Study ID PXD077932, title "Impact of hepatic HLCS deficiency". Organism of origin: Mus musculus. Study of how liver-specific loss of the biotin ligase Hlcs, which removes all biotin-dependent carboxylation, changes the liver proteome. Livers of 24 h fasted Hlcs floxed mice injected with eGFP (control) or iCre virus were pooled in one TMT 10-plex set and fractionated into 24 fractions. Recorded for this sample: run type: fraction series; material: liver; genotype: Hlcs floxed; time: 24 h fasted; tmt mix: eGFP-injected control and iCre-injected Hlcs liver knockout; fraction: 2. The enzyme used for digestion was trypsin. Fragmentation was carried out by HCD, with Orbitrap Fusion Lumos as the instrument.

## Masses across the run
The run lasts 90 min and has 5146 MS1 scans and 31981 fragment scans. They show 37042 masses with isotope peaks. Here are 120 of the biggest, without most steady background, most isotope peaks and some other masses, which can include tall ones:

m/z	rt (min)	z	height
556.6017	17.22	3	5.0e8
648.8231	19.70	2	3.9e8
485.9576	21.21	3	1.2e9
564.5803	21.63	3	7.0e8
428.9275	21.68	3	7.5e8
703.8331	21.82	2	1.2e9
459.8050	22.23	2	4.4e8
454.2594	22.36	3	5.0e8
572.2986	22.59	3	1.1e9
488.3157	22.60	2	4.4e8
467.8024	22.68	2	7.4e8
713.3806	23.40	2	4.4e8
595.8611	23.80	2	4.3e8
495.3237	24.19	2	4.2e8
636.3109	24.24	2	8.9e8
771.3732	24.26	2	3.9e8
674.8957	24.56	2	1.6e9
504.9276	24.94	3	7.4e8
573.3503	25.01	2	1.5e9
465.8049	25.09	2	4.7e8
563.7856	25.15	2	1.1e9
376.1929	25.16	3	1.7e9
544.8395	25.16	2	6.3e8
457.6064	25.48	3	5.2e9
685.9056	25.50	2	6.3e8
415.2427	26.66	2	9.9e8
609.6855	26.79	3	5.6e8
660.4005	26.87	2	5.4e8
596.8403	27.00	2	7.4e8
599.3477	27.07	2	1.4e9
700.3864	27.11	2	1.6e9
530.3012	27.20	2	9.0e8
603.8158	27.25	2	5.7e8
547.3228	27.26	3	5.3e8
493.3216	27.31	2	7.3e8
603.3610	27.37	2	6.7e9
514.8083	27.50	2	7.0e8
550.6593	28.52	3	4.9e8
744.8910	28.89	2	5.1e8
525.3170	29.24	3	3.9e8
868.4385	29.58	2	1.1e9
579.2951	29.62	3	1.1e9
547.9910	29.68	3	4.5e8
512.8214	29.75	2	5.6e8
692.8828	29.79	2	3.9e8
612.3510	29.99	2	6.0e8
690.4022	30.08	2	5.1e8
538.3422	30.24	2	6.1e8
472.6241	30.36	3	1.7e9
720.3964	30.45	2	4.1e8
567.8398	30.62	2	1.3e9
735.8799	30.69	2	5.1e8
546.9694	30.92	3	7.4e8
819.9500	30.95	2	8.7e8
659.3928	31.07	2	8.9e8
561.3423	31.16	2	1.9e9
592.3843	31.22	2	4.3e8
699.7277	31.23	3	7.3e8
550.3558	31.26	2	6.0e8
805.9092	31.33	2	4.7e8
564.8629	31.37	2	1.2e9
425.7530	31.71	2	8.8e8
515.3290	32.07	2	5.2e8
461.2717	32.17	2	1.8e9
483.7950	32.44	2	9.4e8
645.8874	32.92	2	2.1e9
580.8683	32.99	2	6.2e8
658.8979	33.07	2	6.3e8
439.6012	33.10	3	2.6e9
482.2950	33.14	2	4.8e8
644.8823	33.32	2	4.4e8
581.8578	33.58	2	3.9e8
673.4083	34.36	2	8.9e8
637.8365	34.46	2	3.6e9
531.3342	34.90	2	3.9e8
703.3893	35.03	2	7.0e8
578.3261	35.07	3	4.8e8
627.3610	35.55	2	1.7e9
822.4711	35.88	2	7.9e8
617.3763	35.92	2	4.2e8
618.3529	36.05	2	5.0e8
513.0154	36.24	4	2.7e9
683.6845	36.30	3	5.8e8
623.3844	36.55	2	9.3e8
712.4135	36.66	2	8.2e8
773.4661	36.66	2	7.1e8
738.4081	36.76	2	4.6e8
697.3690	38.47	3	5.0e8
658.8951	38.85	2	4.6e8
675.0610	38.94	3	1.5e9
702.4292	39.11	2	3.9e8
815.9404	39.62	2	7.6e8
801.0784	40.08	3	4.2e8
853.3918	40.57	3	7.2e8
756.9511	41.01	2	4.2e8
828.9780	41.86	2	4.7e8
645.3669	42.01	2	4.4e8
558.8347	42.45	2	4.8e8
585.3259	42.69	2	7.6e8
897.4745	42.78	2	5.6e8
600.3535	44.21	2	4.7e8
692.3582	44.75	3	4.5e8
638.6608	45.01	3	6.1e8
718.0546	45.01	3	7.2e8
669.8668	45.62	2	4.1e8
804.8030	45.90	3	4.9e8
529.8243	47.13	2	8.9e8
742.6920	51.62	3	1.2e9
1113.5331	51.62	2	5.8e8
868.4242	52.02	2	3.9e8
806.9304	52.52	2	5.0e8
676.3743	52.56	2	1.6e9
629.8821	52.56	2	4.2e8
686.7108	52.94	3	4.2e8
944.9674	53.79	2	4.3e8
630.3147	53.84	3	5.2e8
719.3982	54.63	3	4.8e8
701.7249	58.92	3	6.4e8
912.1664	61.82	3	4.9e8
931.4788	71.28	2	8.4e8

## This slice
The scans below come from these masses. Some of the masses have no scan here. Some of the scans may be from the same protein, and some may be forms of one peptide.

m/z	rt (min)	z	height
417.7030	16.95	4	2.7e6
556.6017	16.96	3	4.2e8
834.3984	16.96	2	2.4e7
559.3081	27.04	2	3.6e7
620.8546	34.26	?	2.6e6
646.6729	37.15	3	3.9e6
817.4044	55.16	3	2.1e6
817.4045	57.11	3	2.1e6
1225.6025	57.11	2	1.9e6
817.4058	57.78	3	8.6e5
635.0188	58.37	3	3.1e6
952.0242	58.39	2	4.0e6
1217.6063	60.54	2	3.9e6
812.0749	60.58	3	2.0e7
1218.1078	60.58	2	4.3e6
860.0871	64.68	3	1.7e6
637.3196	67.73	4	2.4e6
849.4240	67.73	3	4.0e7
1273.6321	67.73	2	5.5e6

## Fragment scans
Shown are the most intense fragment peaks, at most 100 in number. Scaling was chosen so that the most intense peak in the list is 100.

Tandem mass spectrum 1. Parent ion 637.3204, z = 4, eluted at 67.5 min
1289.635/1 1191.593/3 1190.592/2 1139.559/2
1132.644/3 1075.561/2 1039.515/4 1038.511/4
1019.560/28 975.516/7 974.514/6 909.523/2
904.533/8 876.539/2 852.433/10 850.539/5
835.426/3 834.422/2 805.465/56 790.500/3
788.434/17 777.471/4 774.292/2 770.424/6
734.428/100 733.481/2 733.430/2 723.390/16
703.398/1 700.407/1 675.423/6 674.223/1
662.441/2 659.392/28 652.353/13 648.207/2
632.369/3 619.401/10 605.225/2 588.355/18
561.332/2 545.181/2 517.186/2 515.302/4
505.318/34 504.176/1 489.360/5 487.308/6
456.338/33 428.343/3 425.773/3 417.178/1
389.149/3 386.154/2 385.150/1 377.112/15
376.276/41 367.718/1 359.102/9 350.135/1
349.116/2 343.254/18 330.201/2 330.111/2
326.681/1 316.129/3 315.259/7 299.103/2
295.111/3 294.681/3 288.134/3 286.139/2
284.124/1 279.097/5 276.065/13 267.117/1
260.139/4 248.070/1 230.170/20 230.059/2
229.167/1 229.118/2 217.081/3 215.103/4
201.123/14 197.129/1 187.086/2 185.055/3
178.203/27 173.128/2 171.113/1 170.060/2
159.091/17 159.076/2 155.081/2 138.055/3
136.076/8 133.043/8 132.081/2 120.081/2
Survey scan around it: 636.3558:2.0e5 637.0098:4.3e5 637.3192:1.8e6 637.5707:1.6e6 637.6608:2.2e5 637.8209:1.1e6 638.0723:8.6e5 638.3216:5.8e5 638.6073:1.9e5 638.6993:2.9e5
Fragment assignments:
  734.428 b4
  805.465 b5
  376.276 y1
  505.318 y2
  456.338 b2
  1019.560 b7
  659.392 y4-64
  230.170 intact tag
  588.355 y3-64
  343.254 b1
  159.091 imm. W
  788.434 y5-64
  723.390 y4
  377.112 int C[+57.0215]DT
  201.123 int DI-28
  652.353 y3
  276.065 int C[+57.0215]D
  852.433 y5
  619.401 b3
  359.102 int C[+57.0215]DT-18
  904.533 b6
  133.043 imm. C(cam)
  136.076 imm. Y
  315.259 a1
  975.516 y6-64 isotope
  974.514 y6-64
  487.308 y2-18
  279.097 int YD
  1039.515 y6 isotope
  777.471 a5
  215.103 int VD
  260.139 int TW-28
  1038.511 y6
  288.134 int TW
  428.343 a2
  1191.593 y8-64 isotope
  389.149 int DIC[+57.0215]
  294.681 y3-64^2
  1132.644 b8
  217.081 int DT
  316.129 int WE
  1190.592 y8-64
  229.118 int DI
  1075.561 y7-64
  1139.559 y7
  834.422 y5-18
  876.539 a6
  286.139 int DAV
  171.113 int AV
  326.681 y3^2
  248.070 int C[+57.0215]D-28
  417.178 int TWE
  350.135 int YDA
  504.176 int DIC[+57.0215]D
Proposed sequence: [+229.1629]-LIYDAVDIC[+57.0215]DTWEAM[+15.9949]EK[+229.1629] - 99%
From: Estradiol 17 beta-dehydrogenase 5 (Akr1c6, P70694)

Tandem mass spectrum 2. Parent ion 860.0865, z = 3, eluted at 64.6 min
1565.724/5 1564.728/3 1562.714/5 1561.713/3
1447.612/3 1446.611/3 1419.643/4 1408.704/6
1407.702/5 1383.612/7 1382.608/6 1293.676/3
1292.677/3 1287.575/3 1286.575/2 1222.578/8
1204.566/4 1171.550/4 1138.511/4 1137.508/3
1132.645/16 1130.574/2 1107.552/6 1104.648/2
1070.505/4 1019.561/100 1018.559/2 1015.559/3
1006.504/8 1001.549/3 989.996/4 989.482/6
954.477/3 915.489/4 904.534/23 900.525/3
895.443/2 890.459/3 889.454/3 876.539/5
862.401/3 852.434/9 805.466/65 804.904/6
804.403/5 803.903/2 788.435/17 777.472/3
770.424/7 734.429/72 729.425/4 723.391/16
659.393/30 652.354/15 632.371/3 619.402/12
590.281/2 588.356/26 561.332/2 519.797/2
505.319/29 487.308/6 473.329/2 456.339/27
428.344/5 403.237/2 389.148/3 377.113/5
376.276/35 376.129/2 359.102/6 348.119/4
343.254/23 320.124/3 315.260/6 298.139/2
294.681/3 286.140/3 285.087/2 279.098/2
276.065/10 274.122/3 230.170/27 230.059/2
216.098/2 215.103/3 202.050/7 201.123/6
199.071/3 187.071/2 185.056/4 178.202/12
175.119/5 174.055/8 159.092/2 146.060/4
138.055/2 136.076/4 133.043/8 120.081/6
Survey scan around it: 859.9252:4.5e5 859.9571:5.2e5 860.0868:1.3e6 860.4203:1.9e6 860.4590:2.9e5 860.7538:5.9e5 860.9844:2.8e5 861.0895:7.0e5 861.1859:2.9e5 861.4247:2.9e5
Against scan 1, the neutral mass is about 31.99 Da heavier. Recurring here: that scan's b6, b7, b8, y1, y2, y3, y4 and y5. Shifted by that mass: that scan's y6 to 1070.505, y7 to 1171.550.
Fragment assignments:
  1019.561 b7
  734.429 b4
  805.466 b5
  376.276 y1
  659.393 y4-64
  505.319 y2
  230.170 intact tag
  456.339 b2
  588.356 y3-64
  343.254 b1
  904.534 b6
  788.435 y5-64
  1132.645 b8
  723.391 y4
  652.354 y3
  619.402 b3
  276.065 int C[+57.0215]D
  852.434 y5
  1222.578 y8-64
  1006.504 y6-64
  133.043 imm. C(cam)
  1383.612 y9-64 isotope
  359.102 int C[+57.0215]DT-18
  487.308 y2-18
  1107.552 y7-64
  315.260 a1
  1382.608 y9-64
  1408.704 b10 isotope
  1407.702 b10
  377.113 int C[+57.0215]DT
  876.539 a6
  428.344 a2
  136.076 imm. Y
  1070.505 y6
  348.119 int W[+31.9898]E
  1171.550 y7
  286.140 int DAV
  320.124 int TW[+31.9898]
  389.148 int DIC[+57.0215]
  1293.676 b9 isotope
  1447.612 y9 isotope
  1446.611 y9
  1001.549 b7-18
  215.103 int VD
  777.472 a5
  1292.677 b9
  1287.575 y8 isotope
  274.122 int IC[+57.0215]
  279.098 int YD
  1104.648 a8
  1286.575 y8
  159.092 imm. W
  187.071 int DA
Proposed sequence: [+229.1629]-LIYDAVDIC[+57.0215]DTW[+31.9898]EAM[+15.9949]EK[+229.1629] - 90%
From: Estradiol 17 beta-dehydrogenase 5 (Akr1c6, P70694)

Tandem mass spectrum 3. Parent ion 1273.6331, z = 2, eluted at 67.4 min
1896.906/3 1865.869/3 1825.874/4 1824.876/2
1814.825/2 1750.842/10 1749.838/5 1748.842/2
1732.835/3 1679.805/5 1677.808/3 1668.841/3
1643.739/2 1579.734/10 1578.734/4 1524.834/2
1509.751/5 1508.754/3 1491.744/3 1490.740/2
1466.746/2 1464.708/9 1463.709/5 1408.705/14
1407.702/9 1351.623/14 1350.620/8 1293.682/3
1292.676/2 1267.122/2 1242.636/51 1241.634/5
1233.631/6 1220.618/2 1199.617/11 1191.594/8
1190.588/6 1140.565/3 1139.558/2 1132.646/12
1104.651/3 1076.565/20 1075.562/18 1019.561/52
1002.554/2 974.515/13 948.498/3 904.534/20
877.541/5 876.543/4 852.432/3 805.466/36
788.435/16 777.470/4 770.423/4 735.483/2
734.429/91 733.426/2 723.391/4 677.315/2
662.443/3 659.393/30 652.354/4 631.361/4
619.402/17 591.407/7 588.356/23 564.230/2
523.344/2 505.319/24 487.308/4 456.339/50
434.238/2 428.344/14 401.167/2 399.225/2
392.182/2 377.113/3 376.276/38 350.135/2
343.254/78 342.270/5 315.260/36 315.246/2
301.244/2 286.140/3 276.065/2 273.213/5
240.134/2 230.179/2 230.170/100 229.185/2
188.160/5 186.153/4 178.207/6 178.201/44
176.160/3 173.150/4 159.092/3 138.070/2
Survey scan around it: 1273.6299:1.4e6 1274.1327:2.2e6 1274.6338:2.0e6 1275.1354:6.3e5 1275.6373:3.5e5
The same neutral mass as scan 1, in a different charge state and at about the same time. Shared peaks include scan 1's b7, b8, y1, y2, y3, y4, y5 and y7.
Fragment assignments:
  230.170 intact tag
  734.429 b4
  343.254 b1
  1019.561 b7
  456.339 b2
  376.276 y1
  805.466 b5
  315.260 a1
  659.393 y4-64
  505.319 y2
  588.356 y3-64
  1076.565 y7-64 isotope
  904.534 b6
  1075.562 y7-64
  619.402 b3
  788.435 y5-64
  1408.705 b10 isotope
  428.344 a2
  974.515 y6-64
  1132.646 b8
  1407.702 b10
  1191.594 y8-64 isotope
  1350.620 y9-64
  591.407 a3
  1190.588 y8-64
  1241.634 precursor-64^2
  1463.709 y10-64
  1509.751 b11 isotope
  777.470 a5
  723.391 y4
  652.354 y3
  876.543 a6
  487.308 y2-18
  1578.734 y11-64
  1293.682 b9 isotope
  286.140 int DAV
  1508.754 b11
  1491.744 b11-18 isotope
  159.092 imm. W
  1677.808 y12-64
  1104.651 a8
  377.113 int C[+57.0215]DT
  1140.565 y7 isotope
  852.432 y5
  276.065 int C[+57.0215]D
  401.167 int DAVD
  392.182 int IYD
  1292.676 b9
  1139.558 y7
  1490.740 b11-18
  1748.842 y13-64
  399.225 int AVDI
  350.135 int YDA
Proposed sequence: [+229.1629]-LIYDAVDIC[+57.0215]DTWEAM[+15.9949]EK[+229.1629] - 99%
From: Estradiol 17 beta-dehydrogenase 5 (Akr1c6, P70694)

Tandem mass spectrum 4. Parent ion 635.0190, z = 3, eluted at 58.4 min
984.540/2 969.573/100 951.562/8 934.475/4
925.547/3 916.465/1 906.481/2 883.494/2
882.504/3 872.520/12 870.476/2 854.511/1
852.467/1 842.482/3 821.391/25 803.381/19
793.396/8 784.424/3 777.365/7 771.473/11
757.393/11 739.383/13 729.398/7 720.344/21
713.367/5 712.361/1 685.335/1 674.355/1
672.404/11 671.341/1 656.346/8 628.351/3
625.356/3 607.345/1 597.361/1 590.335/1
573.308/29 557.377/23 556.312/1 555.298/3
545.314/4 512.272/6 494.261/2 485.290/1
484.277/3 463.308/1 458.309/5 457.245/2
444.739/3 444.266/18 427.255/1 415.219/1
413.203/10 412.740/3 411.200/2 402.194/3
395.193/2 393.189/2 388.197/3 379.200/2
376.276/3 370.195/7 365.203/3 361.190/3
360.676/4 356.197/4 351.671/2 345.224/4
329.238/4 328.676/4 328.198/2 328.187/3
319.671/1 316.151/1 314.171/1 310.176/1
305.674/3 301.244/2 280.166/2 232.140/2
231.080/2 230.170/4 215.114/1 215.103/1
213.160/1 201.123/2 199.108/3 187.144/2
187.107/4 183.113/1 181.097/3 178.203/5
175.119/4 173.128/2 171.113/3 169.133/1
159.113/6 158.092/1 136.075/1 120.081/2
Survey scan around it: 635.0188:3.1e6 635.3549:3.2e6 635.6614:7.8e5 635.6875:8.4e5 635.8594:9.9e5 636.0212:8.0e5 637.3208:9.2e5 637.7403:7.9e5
Fragment assignments:
  969.573 y9
  573.308 b3
  821.391 b5
  557.377 y5
  720.344 b4
  803.381 b5-18
  444.266 b2
  872.520 y8
  757.393 b5-64
  771.473 y7
  672.404 y6
  413.203 int PTVD
  656.346 b4-64
  951.562 y9-18
  793.396 a5
  512.272 int PTVDV
  458.309 y4
  545.314 a3
  175.119 y1
  329.238 b1
  345.224 y3
  187.107 int VD-28
  230.170 intact tag
  934.475 b6
  181.097 int PT-18
  199.108 int PT
  171.113 int LG
  328.187 int DVI
  625.356 int PTVDVI
  555.298 b3-18
  173.128 int TV-28
  232.140 y2
  906.481 a6
  870.476 b6-64
  201.123 int TV
  328.198 y3-17
  301.244 a1
  916.465 b6-18
  427.255 int VDVI
  215.114 y2-17
  158.092 y1-17
  215.103 int VD
  314.171 int VDV
  183.113 int TV-18
  415.219 int TVDV
  213.160 int VI
  316.151 int TVD
  485.290 y9^2
  854.511 y8-18
Proposed sequence: [+229.1629]-VDEM[+15.9949]TIPTVDVILGR - 99%
From: Alcohol dehydrogenase 4 (Class II), pi polypeptide (Adh4, Q496S1)

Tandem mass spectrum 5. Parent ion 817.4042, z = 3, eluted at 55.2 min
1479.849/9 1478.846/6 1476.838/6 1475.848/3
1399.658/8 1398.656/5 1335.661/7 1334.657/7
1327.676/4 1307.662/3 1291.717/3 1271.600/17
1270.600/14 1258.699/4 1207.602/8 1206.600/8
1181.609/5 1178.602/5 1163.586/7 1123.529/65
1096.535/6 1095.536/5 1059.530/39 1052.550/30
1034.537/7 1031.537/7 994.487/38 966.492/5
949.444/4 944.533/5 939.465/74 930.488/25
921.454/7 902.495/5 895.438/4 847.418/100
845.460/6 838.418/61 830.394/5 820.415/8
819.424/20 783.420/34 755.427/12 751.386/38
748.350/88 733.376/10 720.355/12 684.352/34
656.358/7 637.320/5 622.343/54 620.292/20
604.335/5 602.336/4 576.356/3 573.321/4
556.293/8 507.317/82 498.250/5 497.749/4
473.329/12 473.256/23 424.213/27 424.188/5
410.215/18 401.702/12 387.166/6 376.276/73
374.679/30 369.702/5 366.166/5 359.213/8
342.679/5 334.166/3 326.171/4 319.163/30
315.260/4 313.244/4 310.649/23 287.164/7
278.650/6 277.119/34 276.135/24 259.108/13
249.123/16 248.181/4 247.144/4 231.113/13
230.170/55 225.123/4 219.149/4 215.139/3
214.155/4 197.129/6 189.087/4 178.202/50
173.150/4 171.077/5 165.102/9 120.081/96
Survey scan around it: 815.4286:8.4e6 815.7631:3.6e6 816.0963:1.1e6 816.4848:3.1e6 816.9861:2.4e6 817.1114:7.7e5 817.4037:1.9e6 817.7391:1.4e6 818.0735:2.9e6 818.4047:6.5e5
Fragment assignments:
  847.418 b5
  120.081 imm. F
  748.350 b4
  507.317 y2
  939.465 y6
  376.276 y1
  1123.529 b7
  838.418 y5
  230.170 intact tag
  622.343 y3
  1059.530 b7-64
  751.386 y4
  994.487 b6
  783.420 b5-64
  277.119 int FE
  684.352 b4-64
  1052.550 y7
  930.488 b6-64
  276.135 int FQ
  473.256 b2
  620.292 b3
  819.424 a5
  1271.600 b8 isotope
  249.123 int FE-28
  1270.600 b8
  259.108 int FE-18
  720.355 y10-17^2
  733.376 y4-18
  1207.602 b8-64 isotope
  1206.600 b8-64
  820.415 y5-18
  1399.658 b9 isotope
  556.293 b3-64
  359.213 b1
  1335.661 b9-64 isotope
  1163.586 y8-17
  921.454 y6-18
  1034.537 y7-18
  1334.657 b9-64
  1096.535 a7 isotope
  197.129 int LT-18
  604.335 y3-18
  1398.656 b9
  830.394 b5-17
  171.077 int TS-18
  966.492 a6
  1095.536 a7
  424.188 int FEF
  247.144 int VF
  189.087 int TS
  219.149 int VF-28
  1327.676 y9
  215.139 int LT
Proposed sequence: [+229.1629]-ENM[+15.9949]QVFEFQLTSEDMK[+229.1629] - 99%
From: Estradiol 17 beta-dehydrogenase 5 (Akr1c6, P70694)

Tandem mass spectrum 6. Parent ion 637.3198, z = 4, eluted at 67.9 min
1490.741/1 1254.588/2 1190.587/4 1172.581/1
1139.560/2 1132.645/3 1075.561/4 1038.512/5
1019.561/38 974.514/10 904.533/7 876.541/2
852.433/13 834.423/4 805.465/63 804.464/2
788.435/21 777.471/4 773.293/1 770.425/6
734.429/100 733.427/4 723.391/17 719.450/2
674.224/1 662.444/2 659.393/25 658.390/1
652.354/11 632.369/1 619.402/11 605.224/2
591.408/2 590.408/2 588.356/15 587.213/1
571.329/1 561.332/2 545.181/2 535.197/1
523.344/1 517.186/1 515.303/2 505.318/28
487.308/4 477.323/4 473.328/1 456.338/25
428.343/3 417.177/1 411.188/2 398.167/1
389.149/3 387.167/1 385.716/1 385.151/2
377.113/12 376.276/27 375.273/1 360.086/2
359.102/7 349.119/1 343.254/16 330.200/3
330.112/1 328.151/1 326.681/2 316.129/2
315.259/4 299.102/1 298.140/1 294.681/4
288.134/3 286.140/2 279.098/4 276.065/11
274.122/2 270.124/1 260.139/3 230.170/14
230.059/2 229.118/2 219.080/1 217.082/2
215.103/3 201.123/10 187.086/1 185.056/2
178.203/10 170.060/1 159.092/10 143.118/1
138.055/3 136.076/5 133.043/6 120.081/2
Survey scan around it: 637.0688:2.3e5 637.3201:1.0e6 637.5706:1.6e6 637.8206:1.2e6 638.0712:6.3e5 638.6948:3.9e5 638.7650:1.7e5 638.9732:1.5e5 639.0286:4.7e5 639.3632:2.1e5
Same neutral mass as scan 3, at another charge. Recurring here: scan 3's b7, b8, y1, y2, y3, y4, y5 and y7.
Fragment assignments:
  734.429 b4
  805.465 b5
  1019.561 b7
  505.318 y2
  376.276 y1
  659.393 y4-64
  456.338 b2
  788.435 y5-64
  723.391 y4
  343.254 b1
  588.356 y3-64
  230.170 intact tag
  852.433 y5
  377.113 int C[+57.0215]DT
  652.354 y3
  619.402 b3
  276.065 int C[+57.0215]D
  159.092 imm. W
  201.123 int DI-28
  974.514 y6-64
  904.533 b6
  359.102 int C[+57.0215]DT-18
  133.043 imm. C(cam)
  136.076 imm. Y
  1038.512 y6
  487.308 y2-18
  777.471 a5
  1075.561 y7-64
  279.098 int YD
  294.681 y3-64^2
  1190.587 y8-64
  315.259 a1
  834.423 y5-18
  389.149 int DIC[+57.0215]
  1132.645 b8
  288.134 int TW
  260.139 int TW-28
  215.103 int VD
  428.343 a2
  217.082 int DT
  1139.560 y7
  316.129 int WE
  1254.588 y8
  229.118 int DI
  591.408 a3
  876.541 a6
  286.140 int DAV
  274.122 int IC[+57.0215]
  326.681 y3^2
  387.167 int WEA
  1490.741 b11-18
  270.124 int TW-18
  219.080 int AM[+15.9949]
  417.177 int TWE
Proposed sequence: [+229.1629]-LIYDAVDIC[+57.0215]DTWEAM[+15.9949]EK[+229.1629] - 99%
From: Estradiol 17 beta-dehydrogenase 5 (Akr1c6, P70694)

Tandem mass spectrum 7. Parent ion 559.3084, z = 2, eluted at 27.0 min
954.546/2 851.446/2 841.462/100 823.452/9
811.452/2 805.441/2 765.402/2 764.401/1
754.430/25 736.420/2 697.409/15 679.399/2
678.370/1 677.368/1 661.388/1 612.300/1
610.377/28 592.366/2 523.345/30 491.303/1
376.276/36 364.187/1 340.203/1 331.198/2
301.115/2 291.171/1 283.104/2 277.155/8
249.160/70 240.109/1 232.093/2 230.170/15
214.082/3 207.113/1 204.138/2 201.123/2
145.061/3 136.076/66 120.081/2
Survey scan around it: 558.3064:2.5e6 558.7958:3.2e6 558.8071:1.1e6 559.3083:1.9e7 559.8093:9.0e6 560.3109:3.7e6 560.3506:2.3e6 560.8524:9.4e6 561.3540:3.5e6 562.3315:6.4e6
Fragment assignments:
  841.462 y6
  249.160 a2
  136.076 imm. Y
  376.276 y1
  523.345 y2
  610.377 y3
  754.430 y5
  230.170 intact tag
  697.409 y4
  823.452 y6-18
  277.155 b2
  145.061 int SG
  214.082 int SGS-18
  954.546 y7
  232.093 int SGS
  736.420 y5-18
  201.123 int IS
  592.366 y3-18
  679.399 y4-18
  120.081 imm. F
  340.203 y4-18^2
  364.187 b3
Proposed sequence: YISGSSFK[+229.1629] - 99%
From: Estradiol 17 beta-dehydrogenase 5 (Akr1c6, P70694)

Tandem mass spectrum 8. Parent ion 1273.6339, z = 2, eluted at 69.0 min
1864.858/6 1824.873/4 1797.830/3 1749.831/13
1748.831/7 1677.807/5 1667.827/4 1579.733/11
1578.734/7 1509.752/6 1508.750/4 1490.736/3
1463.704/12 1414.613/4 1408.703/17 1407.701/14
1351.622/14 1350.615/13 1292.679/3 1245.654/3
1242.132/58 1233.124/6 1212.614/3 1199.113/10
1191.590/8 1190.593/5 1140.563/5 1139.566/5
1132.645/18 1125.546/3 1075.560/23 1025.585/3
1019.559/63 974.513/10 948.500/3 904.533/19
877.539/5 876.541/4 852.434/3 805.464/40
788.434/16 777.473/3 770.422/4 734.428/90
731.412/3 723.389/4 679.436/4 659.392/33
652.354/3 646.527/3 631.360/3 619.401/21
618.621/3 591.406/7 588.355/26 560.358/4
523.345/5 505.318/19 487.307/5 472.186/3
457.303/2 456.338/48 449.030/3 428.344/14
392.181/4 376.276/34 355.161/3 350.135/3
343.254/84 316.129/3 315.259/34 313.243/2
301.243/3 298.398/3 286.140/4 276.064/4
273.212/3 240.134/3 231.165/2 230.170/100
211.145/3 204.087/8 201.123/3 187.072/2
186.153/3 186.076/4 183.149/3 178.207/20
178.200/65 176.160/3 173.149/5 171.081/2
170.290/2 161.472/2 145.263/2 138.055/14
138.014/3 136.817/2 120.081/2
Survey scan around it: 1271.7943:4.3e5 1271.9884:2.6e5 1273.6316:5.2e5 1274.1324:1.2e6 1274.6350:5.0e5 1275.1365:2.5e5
The same neutral mass as scan 1, in a different charge state. The peaks in common include scan 1's b7, b8, y1, y2, y3, y4, y5 and y7.
Fragment assignments:
  230.170 intact tag
  734.428 b4
  343.254 b1
  1019.559 b7
  456.338 b2
  805.464 b5
  315.259 a1
  376.276 y1
  659.392 y4-64
  588.355 y3-64
  1075.560 y7-64
  619.401 b3
  904.533 b6
  505.318 y2
  1132.645 b8
  1408.703 b10 isotope
  788.434 y5-64
  428.344 a2
  1351.622 y9-64 isotope
  1407.701 b10
  1350.615 y9-64
  1749.831 y13-64 isotope
  1463.704 y10-64
  1579.733 y11-64 isotope
  974.513 y6-64
  1748.831 y13-64
  591.406 a3
  1578.734 y11-64
  1509.752 b11 isotope
  1677.807 y12-64
  1140.563 y7 isotope
  1190.593 y8-64
  487.307 y2-18
  1139.566 y7
  723.389 y4
  286.140 int DAV
  276.064 int C[+57.0215]D
  1414.613 y9
  876.541 a6
  1508.750 b11
  392.181 int IYD
  852.434 y5
  652.354 y3
  316.129 int WE
  1292.679 b9
  777.473 a5
  350.135 int YDA
  1490.736 b11-18
  187.072 int DA
Proposed sequence: [+229.1629]-LIYDAVDIC[+57.0215]DTWEAM[+15.9949]EK[+229.1629] - 99%
From: Estradiol 17 beta-dehydrogenase 5 (Akr1c6, P70694)

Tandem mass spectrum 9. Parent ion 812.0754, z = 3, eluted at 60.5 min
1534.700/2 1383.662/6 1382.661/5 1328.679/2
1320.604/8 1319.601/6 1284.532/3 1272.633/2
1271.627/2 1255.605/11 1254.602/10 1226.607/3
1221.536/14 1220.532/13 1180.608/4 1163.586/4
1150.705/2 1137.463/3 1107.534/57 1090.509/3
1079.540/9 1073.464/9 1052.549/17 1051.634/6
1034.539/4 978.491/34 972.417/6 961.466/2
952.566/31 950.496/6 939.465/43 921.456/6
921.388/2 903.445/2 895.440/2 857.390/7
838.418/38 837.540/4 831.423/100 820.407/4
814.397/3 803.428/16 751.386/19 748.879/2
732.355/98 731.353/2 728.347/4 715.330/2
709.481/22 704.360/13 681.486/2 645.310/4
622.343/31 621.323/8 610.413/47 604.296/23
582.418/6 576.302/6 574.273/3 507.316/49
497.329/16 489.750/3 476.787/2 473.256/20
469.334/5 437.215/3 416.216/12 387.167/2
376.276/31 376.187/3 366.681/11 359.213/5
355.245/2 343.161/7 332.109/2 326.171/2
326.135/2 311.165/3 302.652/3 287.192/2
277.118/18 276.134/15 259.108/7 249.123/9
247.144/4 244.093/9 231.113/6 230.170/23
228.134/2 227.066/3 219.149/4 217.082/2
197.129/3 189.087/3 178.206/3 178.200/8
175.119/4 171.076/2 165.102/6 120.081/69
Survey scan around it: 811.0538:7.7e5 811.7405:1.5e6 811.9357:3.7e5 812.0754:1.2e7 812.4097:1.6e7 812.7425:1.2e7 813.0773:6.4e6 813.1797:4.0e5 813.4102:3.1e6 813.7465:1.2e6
Against scan 5, this peptide measures about 15.99 Da lighter. The peaks in common include that scan's b2, y1, y2, y3, y4, y5, y6 and y7. Shifted by that mass: that scan's b3 to 604.296, b4 to 732.355, b5 to 831.423, b6 to 978.491, b7 to 1107.534.
Fragment assignments:
  831.423 b5
  732.355 b4
  120.081 imm. F
  1107.534 b7
  507.316 y2
  939.465 y6
  838.418 y5
  978.491 b6
  376.276 y1
  622.343 y3
  230.170 intact tag
  604.296 b3
  473.256 b2
  751.386 y4
  277.118 int FE
  1052.549 y7
  803.428 a5
  276.134 int FQ
  704.360 a4
  1255.605 b8 isotope
  1254.602 b8
  249.123 int FE-28
  1079.540 a7
  259.108 int FE-18
  950.496 a6
  1383.662 b9 isotope
  921.456 y6-18
  576.302 a3
  359.213 b1
  1382.661 b9
  1034.539 y7-18
  219.149 int VF-28
  1180.608 y8
  820.407 y5-18
  247.144 int VF
  1163.586 y8-17
  1226.607 a8
  814.397 b5-17
  376.187 int VFE
  1090.509 b7-17
  189.087 int TS
  332.109 int SED
  217.082 int SE
  228.134 int QV
  171.076 int TS-18
  961.466 b6-17
  715.330 b4-17
Proposed sequence: [+229.1629]-ENMQVFEFQLTSEDMK[+229.1629] - 99%
From: Estradiol 17 beta-dehydrogenase 5 (Akr1c6, P70694)
Apparently also in the isolation window: [+229.1629]-GPLLVQDVVFTDEM[+15.9949]AHFDR, charge 3, m/z 812.08; its peaks: y1 175.119, y3 437.215, b3 497.329, y4 574.273, b4 610.413, y5 645.310, b5 709.481, b6 837.540, y7 921.388, b7 952.566, b8 1051.634, y9 1137.463, b9 1150.705, y10 1284.532

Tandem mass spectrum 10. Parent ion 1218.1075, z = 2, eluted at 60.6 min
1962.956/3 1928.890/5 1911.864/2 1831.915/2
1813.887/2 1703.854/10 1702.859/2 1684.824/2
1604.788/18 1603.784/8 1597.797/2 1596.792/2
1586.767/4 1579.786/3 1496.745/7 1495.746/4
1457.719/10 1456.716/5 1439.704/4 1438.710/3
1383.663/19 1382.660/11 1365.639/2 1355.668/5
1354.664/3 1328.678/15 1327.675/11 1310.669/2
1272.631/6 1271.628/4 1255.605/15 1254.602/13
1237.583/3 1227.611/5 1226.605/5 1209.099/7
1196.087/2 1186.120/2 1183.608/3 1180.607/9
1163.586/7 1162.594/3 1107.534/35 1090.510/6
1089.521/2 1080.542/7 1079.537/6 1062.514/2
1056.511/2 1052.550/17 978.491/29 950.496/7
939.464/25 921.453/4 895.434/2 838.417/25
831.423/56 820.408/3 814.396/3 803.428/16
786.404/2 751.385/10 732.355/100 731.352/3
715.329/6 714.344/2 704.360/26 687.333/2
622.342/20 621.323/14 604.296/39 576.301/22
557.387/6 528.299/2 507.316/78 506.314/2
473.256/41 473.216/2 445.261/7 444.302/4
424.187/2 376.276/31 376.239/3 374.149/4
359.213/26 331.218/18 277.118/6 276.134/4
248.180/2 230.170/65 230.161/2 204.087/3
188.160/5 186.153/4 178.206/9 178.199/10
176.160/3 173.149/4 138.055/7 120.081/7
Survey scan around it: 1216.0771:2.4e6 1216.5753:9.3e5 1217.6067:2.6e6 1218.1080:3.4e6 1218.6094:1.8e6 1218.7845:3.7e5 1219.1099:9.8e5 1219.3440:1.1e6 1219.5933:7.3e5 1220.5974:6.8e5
Fragment assignments:
  732.355 b4
  507.316 y2
  230.170 intact tag
  831.423 b5
  473.256 b2
  604.296 b3
  1107.534 b7
  376.276 y1
  978.491 b6
  359.213 b1
  704.360 a4
  939.464 y6
  838.417 y5
  576.301 a3
  622.342 y3
  1383.663 b9 isotope
  1604.788 y11 isotope
  331.218 a1
  1052.550 y7
  803.428 a5
  1255.605 b8 isotope
  1328.678 y9 isotope
  1254.602 b8
  1382.660 b9
  1327.675 y9
  1703.854 y12 isotope
  1457.719 y10 isotope
  751.385 y4
  1180.607 y8
  1603.784 y11
  1496.745 b10 isotope
  1209.099 precursor-17^2
  950.496 a6
  120.081 imm. F
  445.261 a2
  1163.586 y8-17
  1080.542 a7 isotope
  277.118 int FE
  1090.510 b7-17
  1079.537 a7
  715.329 b4-17
  1227.611 a8 isotope
  1226.605 a8
  1355.668 a9 isotope
  1456.716 y10
  276.134 int FQ
  1439.704 y10-17
  1586.767 y11-17
  921.453 y6-18
  374.149 int NMQ
  1495.746 b10
  1438.710 y10-18
  1237.583 b8-17
  820.408 y5-18
  1354.664 a9
  814.396 b5-17
  1162.594 y8-18
  1597.797 b11 isotope
  473.216 int NMQV
  1702.859 y12
  1365.639 b9-17
  1596.792 b11
  1089.521 b7-18
  1813.887 y13-17
  714.344 b4-18
  424.187 int FEF
Proposed sequence: [+229.1629]-ENMQVFEFQLTSEDMK[+229.1629] at M+1 - 99%
From: Estradiol 17 beta-dehydrogenase 5 (Akr1c6, P70694)

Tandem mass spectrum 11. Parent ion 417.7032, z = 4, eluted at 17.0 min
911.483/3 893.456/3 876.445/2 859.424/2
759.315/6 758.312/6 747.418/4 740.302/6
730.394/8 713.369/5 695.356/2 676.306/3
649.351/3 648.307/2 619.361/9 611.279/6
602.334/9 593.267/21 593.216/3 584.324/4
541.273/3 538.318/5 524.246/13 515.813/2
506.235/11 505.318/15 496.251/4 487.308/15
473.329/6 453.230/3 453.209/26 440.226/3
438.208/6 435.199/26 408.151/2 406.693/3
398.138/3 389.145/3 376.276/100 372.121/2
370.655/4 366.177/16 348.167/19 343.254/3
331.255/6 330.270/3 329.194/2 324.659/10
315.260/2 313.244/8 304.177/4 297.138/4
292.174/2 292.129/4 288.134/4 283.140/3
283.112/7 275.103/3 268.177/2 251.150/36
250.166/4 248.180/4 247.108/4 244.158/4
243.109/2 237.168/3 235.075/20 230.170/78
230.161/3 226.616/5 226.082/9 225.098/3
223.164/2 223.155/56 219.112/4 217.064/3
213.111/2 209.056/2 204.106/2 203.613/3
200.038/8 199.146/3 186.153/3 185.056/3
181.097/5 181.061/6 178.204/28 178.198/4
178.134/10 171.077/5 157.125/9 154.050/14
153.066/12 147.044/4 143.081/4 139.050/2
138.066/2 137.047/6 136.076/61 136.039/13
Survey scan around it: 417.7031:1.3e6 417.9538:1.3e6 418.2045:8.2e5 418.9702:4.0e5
Fragment assignments:
  376.276 y1
  230.170 intact tag
  136.076 imm. Y
  223.155 a2
  251.150 b2
  453.209 b4
  435.199 b4-18
  593.267 b6-18
  235.075 int SM[+15.9949]
  348.167 b3-18
  366.177 b3
  487.308 y2-18
  505.318 y2
  524.246 b5
  506.235 b5-18
  619.361 y3
  602.334 y3-17
  730.394 y4-17
  758.312 b7
  740.302 b7-18
  611.279 b6
  292.129 int YQ
  496.251 a5
  297.138 b6-18^2
  370.655 b7-18^2
  747.418 y4
  244.158 y2-18^2
  398.138 int SM[+15.9949]Y
  893.456 y5-17
  217.064 int SM[+15.9949]-18
  243.109 int QN
Proposed sequence: HIDSASM[+15.9949]YQNEK[+229.1629] - 99%
From: Estradiol 17 beta-dehydrogenase 5 (Akr1c6, P70694)

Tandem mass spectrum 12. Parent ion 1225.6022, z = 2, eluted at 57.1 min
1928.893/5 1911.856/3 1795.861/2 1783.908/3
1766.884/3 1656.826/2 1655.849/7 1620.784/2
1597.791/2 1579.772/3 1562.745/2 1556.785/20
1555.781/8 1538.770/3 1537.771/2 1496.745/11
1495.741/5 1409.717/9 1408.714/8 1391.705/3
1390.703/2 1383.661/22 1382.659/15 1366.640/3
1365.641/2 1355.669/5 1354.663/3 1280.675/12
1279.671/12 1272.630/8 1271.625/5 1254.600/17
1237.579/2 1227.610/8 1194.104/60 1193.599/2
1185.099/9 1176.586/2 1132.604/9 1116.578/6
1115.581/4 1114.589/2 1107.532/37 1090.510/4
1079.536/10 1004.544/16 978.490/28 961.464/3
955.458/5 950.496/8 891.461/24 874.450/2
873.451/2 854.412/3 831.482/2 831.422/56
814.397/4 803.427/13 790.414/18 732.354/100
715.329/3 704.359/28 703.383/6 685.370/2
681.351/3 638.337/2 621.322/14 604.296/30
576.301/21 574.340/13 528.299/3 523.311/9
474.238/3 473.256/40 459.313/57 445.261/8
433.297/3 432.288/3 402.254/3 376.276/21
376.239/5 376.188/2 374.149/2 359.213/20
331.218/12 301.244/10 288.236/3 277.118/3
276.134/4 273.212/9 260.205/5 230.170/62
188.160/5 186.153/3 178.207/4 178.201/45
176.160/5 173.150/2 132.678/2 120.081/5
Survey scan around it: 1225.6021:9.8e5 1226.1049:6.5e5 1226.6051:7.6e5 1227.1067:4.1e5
Same neutral mass as scan 5, in a different charge state, but 2 min later. A modification may sit on another residue here, which would move the fragments between the two sites. The peaks in common include scan 5's b1, b2 and y1.
Fragment assignments:
  732.354 b4
  230.170 intact tag
  459.313 y2-64
  831.422 b5
  473.256 b2
  1107.532 b7
  604.296 b3
  978.490 b6
  704.359 a4
  891.461 y6-64
  1383.661 b9 isotope
  376.276 y1
  576.301 a3
  359.213 b1
  790.414 y5-64
  1254.600 b8
  1004.544 y7-64
  1382.659 b9
  574.340 y3-64
  803.427 a5
  1280.675 y9-64 isotope
  331.218 a1
  1279.671 y9-64
  1079.536 a7
  1132.604 y8-64
  523.311 y2
  1409.717 y10-64 isotope
  445.261 a2
  1408.714 y10-64
  950.496 a6
  1555.781 y11-64
  703.383 y4-64
  1495.741 b10
  1355.669 a9 isotope
  120.081 imm. F
  955.458 y6
  1090.510 b7-17
  276.134 int FQ
  814.397 b5-17
  854.412 y5
  1354.663 a9
  1366.640 b9-17 isotope
  277.118 int FE
  961.464 b6-17
  715.329 b4-17
  1579.772 b11-17
  638.337 y3
  1237.579 b8-17
  1365.641 b9-17
  1193.599 precursor-64^2
  376.188 int VFE
  374.149 int NMQ
Proposed sequence: [+229.1629]-ENMQVFEFQLTSEDM[+15.9949]K[+229.1629] - 99%
From: Estradiol 17 beta-dehydrogenase 5 (Akr1c6, P70694)

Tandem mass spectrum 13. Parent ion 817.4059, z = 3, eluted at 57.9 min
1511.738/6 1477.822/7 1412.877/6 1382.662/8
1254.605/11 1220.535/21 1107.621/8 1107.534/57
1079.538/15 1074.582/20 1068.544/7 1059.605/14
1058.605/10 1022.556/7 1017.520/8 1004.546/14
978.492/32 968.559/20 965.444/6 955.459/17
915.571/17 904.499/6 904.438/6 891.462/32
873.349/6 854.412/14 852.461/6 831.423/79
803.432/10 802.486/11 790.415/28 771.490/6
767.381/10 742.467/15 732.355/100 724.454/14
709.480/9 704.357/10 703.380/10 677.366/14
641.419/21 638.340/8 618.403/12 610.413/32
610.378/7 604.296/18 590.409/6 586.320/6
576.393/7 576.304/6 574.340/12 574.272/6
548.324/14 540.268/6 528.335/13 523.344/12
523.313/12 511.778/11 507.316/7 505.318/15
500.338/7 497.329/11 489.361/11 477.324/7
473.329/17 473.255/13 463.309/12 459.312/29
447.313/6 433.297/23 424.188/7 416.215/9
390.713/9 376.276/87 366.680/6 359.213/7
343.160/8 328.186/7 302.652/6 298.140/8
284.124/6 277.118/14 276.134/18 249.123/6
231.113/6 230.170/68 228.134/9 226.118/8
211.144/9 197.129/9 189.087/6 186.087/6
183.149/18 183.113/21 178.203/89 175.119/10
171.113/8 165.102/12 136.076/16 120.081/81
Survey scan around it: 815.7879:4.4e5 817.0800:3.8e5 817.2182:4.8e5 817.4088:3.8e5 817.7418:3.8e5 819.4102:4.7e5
The same precursor as scan 5, but 3 min later. A modification may sit on another residue here, which would move the fragments between the two sites. Recurring here: scan 5's b1, b2 and y1.
Fragment assignments:
  732.355 b4
  376.276 y1
  120.081 imm. F
  831.423 b5
  230.170 intact tag
  1107.534 b7
  978.492 b6
  891.462 y6-64
  459.312 y2-64
  790.415 y5-64
  604.296 b3
  955.459 y6
  1079.538 a7
  854.412 y5
  1004.546 y7-64
  473.255 b2
  574.340 y3-64
  523.313 y2
  1254.605 b8
  703.380 y4-64
  767.381 y4
  803.432 a5
  704.357 a4
  1382.662 b9
  638.340 y3
  1068.544 y7
  424.188 int FEF
  359.213 b1
  576.304 a3
Proposed sequence: [+229.1629]-ENMQVFEFQLTSEDM[+15.9949]K[+229.1629] - 99%
From: Estradiol 17 beta-dehydrogenase 5 (Akr1c6, P70694)

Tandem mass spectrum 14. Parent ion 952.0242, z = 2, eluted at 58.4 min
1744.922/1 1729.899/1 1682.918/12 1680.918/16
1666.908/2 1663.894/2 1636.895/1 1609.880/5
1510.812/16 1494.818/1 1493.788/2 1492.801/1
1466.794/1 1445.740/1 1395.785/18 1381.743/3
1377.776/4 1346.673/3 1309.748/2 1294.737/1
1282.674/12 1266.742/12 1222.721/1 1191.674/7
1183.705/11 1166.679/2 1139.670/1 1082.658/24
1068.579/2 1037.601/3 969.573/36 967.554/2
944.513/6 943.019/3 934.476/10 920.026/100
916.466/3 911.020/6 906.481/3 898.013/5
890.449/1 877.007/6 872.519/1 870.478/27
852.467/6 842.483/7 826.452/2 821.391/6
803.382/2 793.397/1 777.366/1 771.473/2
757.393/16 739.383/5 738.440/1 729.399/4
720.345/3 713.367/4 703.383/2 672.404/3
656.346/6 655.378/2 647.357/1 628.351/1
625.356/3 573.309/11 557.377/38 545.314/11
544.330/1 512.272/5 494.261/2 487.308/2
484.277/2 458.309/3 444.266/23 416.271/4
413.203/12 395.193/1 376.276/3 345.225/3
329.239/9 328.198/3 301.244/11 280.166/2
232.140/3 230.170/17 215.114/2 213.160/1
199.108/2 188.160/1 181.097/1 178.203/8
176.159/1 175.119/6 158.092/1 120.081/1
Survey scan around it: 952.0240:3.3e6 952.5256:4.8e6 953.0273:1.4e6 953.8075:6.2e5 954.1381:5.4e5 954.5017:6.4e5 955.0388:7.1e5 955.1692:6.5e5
Same neutral mass as scan 4, in a different charge state and at about the same time. Recurring here: scan 4's y2, y3, y4, y5, y6, y7, y8 and y9.
Fragment assignments:
  920.026 precursor-64^2
  557.377 y5
  969.573 y9
  870.478 b6-64
  1082.658 y10
  444.266 b2
  1395.785 y13-64
  230.170 intact tag
  757.393 b5-64
  1510.812 y14-64
  413.203 int PTVD
  1282.674 b10-64
  1266.742 y12-64
  545.314 a3
  573.309 b3
  1183.705 y11
  301.244 a1
  934.476 b6
  329.239 b1
  175.119 y1
  656.346 b4-64
  821.391 b5
  512.272 int PTVDV
  416.271 a2
  625.356 int PTVDVI
  906.481 a6
  458.309 y4
  345.225 y3
  1346.673 b10
  232.140 y2
  328.198 y3-17
  672.404 y6
  943.019 precursor-18^2
  720.345 b4
  916.466 b6-18
  1381.743 b11-64
  771.473 y7
  803.382 b5-18
  1166.679 y11-17
  215.114 y2-17
  1068.579 b8-64
  655.378 y6-17
  872.519 y8
  158.092 y1-17
  1494.818 b12-64
  793.397 a5
  1445.740 b11
Proposed sequence: [+229.1629]-VDEM[+15.9949]TIPTVDVILGR - 99%
From: Alcohol dehydrogenase 4 (Class II), pi polypeptide (Adh4, Q496S1)

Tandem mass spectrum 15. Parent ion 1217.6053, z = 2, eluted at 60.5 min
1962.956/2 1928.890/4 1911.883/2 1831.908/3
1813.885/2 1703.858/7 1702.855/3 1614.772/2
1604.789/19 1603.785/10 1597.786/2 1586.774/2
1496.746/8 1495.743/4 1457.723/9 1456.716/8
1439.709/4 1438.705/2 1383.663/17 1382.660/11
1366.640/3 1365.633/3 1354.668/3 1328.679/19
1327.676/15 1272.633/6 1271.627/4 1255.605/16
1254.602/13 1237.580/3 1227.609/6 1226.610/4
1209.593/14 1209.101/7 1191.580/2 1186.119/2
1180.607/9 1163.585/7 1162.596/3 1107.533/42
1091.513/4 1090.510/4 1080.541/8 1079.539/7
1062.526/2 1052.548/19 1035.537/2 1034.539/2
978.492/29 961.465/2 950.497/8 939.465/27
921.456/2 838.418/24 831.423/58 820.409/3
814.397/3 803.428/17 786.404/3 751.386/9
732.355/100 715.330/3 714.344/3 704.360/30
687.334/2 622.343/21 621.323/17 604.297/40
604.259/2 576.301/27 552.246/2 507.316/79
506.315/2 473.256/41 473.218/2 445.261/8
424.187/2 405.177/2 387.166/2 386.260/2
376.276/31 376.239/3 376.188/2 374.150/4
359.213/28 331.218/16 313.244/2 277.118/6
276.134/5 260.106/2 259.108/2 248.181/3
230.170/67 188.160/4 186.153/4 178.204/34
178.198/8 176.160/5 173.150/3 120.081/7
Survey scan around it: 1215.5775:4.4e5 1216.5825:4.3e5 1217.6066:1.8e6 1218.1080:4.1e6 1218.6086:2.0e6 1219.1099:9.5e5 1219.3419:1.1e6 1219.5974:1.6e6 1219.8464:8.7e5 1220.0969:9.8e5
Same neutral mass as scan 9, at another charge and at about the same time. The peaks in common include scan 9's y1, y2, y3, y4, y5, y6, y7 and y8.
Fragment assignments:
  732.355 b4
  507.316 y2
  230.170 intact tag
  831.423 b5
  1107.533 b7
  473.256 b2
  604.297 b3
  376.276 y1
  704.360 a4
  978.492 b6
  359.213 b1
  576.301 a3
  939.465 y6
  838.418 y5
  622.343 y3
  1328.679 y9 isotope
  1604.789 y11 isotope
  1052.548 y7
  1383.663 b9 isotope
  803.428 a5
  1255.605 b8 isotope
  331.218 a1
  1327.676 y9
  1209.593 precursor-17^2 isotope
  1254.602 b8
  1382.660 b9
  1603.785 y11
  751.386 y4
  1180.607 y8
  1457.723 y10 isotope
  1080.541 a7 isotope
  950.497 a6
  1456.716 y10
  445.261 a2
  1163.585 y8-17
  1209.101 precursor-17^2
  1079.539 a7
  120.081 imm. F
  1227.609 a8 isotope
  277.118 int FE
  276.134 int FQ
  1091.513 b7-17 isotope
  1226.610 a8
  1495.743 b10
  374.150 int NMQ
  1090.510 b7-17
  1237.580 b8-17
  1354.668 a9
  814.397 b5-17
  1162.596 y8-18
  1366.640 b9-17 isotope
  715.330 b4-17
  1702.855 y12
  820.409 y5-18
  714.344 b4-18
  1365.633 b9-17
  921.456 y6-18
  961.465 b6-17
  424.187 int FEF
  1586.774 y11-17
  552.246 int FEFQ
  387.166 int EFQ-18
  260.106 int MQ
  1035.537 y7-18 isotope
  1438.705 y10-18
  405.177 int EFQ
  473.218 int NMQV
  259.108 int FE-18
  376.188 int VFE
  1034.539 y7-18
  1813.885 y13-17
Proposed sequence: [+229.1629]-ENMQVFEFQLTSEDMK[+229.1629] - 99%
From: Estradiol 17 beta-dehydrogenase 5 (Akr1c6, P70694)

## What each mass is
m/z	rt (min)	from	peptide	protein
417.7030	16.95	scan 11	HIDSASM[+15.9949]YQNEK[+229.1629]	Akr1c6
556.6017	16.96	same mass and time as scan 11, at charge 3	HIDSASM[+15.9949]YQNEK[+229.1629]	Akr1c6
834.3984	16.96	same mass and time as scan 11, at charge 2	HIDSASM[+15.9949]YQNEK[+229.1629]	Akr1c6
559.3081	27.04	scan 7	YISGSSFK[+229.1629]	Akr1c6
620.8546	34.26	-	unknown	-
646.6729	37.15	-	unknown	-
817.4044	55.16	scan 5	[+229.1629]-ENM[+15.9949]QVFEFQLTSEDMK[+229.1629]	Akr1c6
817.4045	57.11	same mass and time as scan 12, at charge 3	[+229.1629]-ENMQVFEFQLTSEDM[+15.9949]K[+229.1629]	Akr1c6
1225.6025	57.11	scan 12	[+229.1629]-ENMQVFEFQLTSEDM[+15.9949]K[+229.1629]	Akr1c6
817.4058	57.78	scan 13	[+229.1629]-ENMQVFEFQLTSEDM[+15.9949]K[+229.1629]	Akr1c6
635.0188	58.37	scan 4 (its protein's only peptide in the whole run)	[+229.1629]-VDEM[+15.9949]TIPTVDVILGR	Adh4 (rests on one peptide)
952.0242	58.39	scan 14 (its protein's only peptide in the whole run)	[+229.1629]-VDEM[+15.9949]TIPTVDVILGR	Adh4 (rests on one peptide)
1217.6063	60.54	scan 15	[+229.1629]-ENMQVFEFQLTSEDMK[+229.1629]	Akr1c6
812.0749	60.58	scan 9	[+229.1629]-ENMQVFEFQLTSEDMK[+229.1629]	Akr1c6
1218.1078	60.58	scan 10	[+229.1629]-ENMQVFEFQLTSEDMK[+229.1629] at M+1	Akr1c6
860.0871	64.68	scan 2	[+229.1629]-LIYDAVDIC[+57.0215]DTW[+31.9898]EAM[+15.9949]EK[+229.1629]	Akr1c6
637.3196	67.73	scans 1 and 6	[+229.1629]-LIYDAVDIC[+57.0215]DTWEAM[+15.9949]EK[+229.1629]	Akr1c6
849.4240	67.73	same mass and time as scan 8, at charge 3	[+229.1629]-LIYDAVDIC[+57.0215]DTWEAM[+15.9949]EK[+229.1629]	Akr1c6
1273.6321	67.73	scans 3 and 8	[+229.1629]-LIYDAVDIC[+57.0215]DTWEAM[+15.9949]EK[+229.1629]	Akr1c6

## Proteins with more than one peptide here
- Scans 1, 2, 3, 5, 6, 7, 8, 9, 10, 11, 12, 13 and 15: 4 peptides of Estradiol 17 beta-dehydrogenase 5 (Akr1c6, P70694). These scans cover residues 48-59, 137-153, 279-294 and 305-312 of its 323 residues.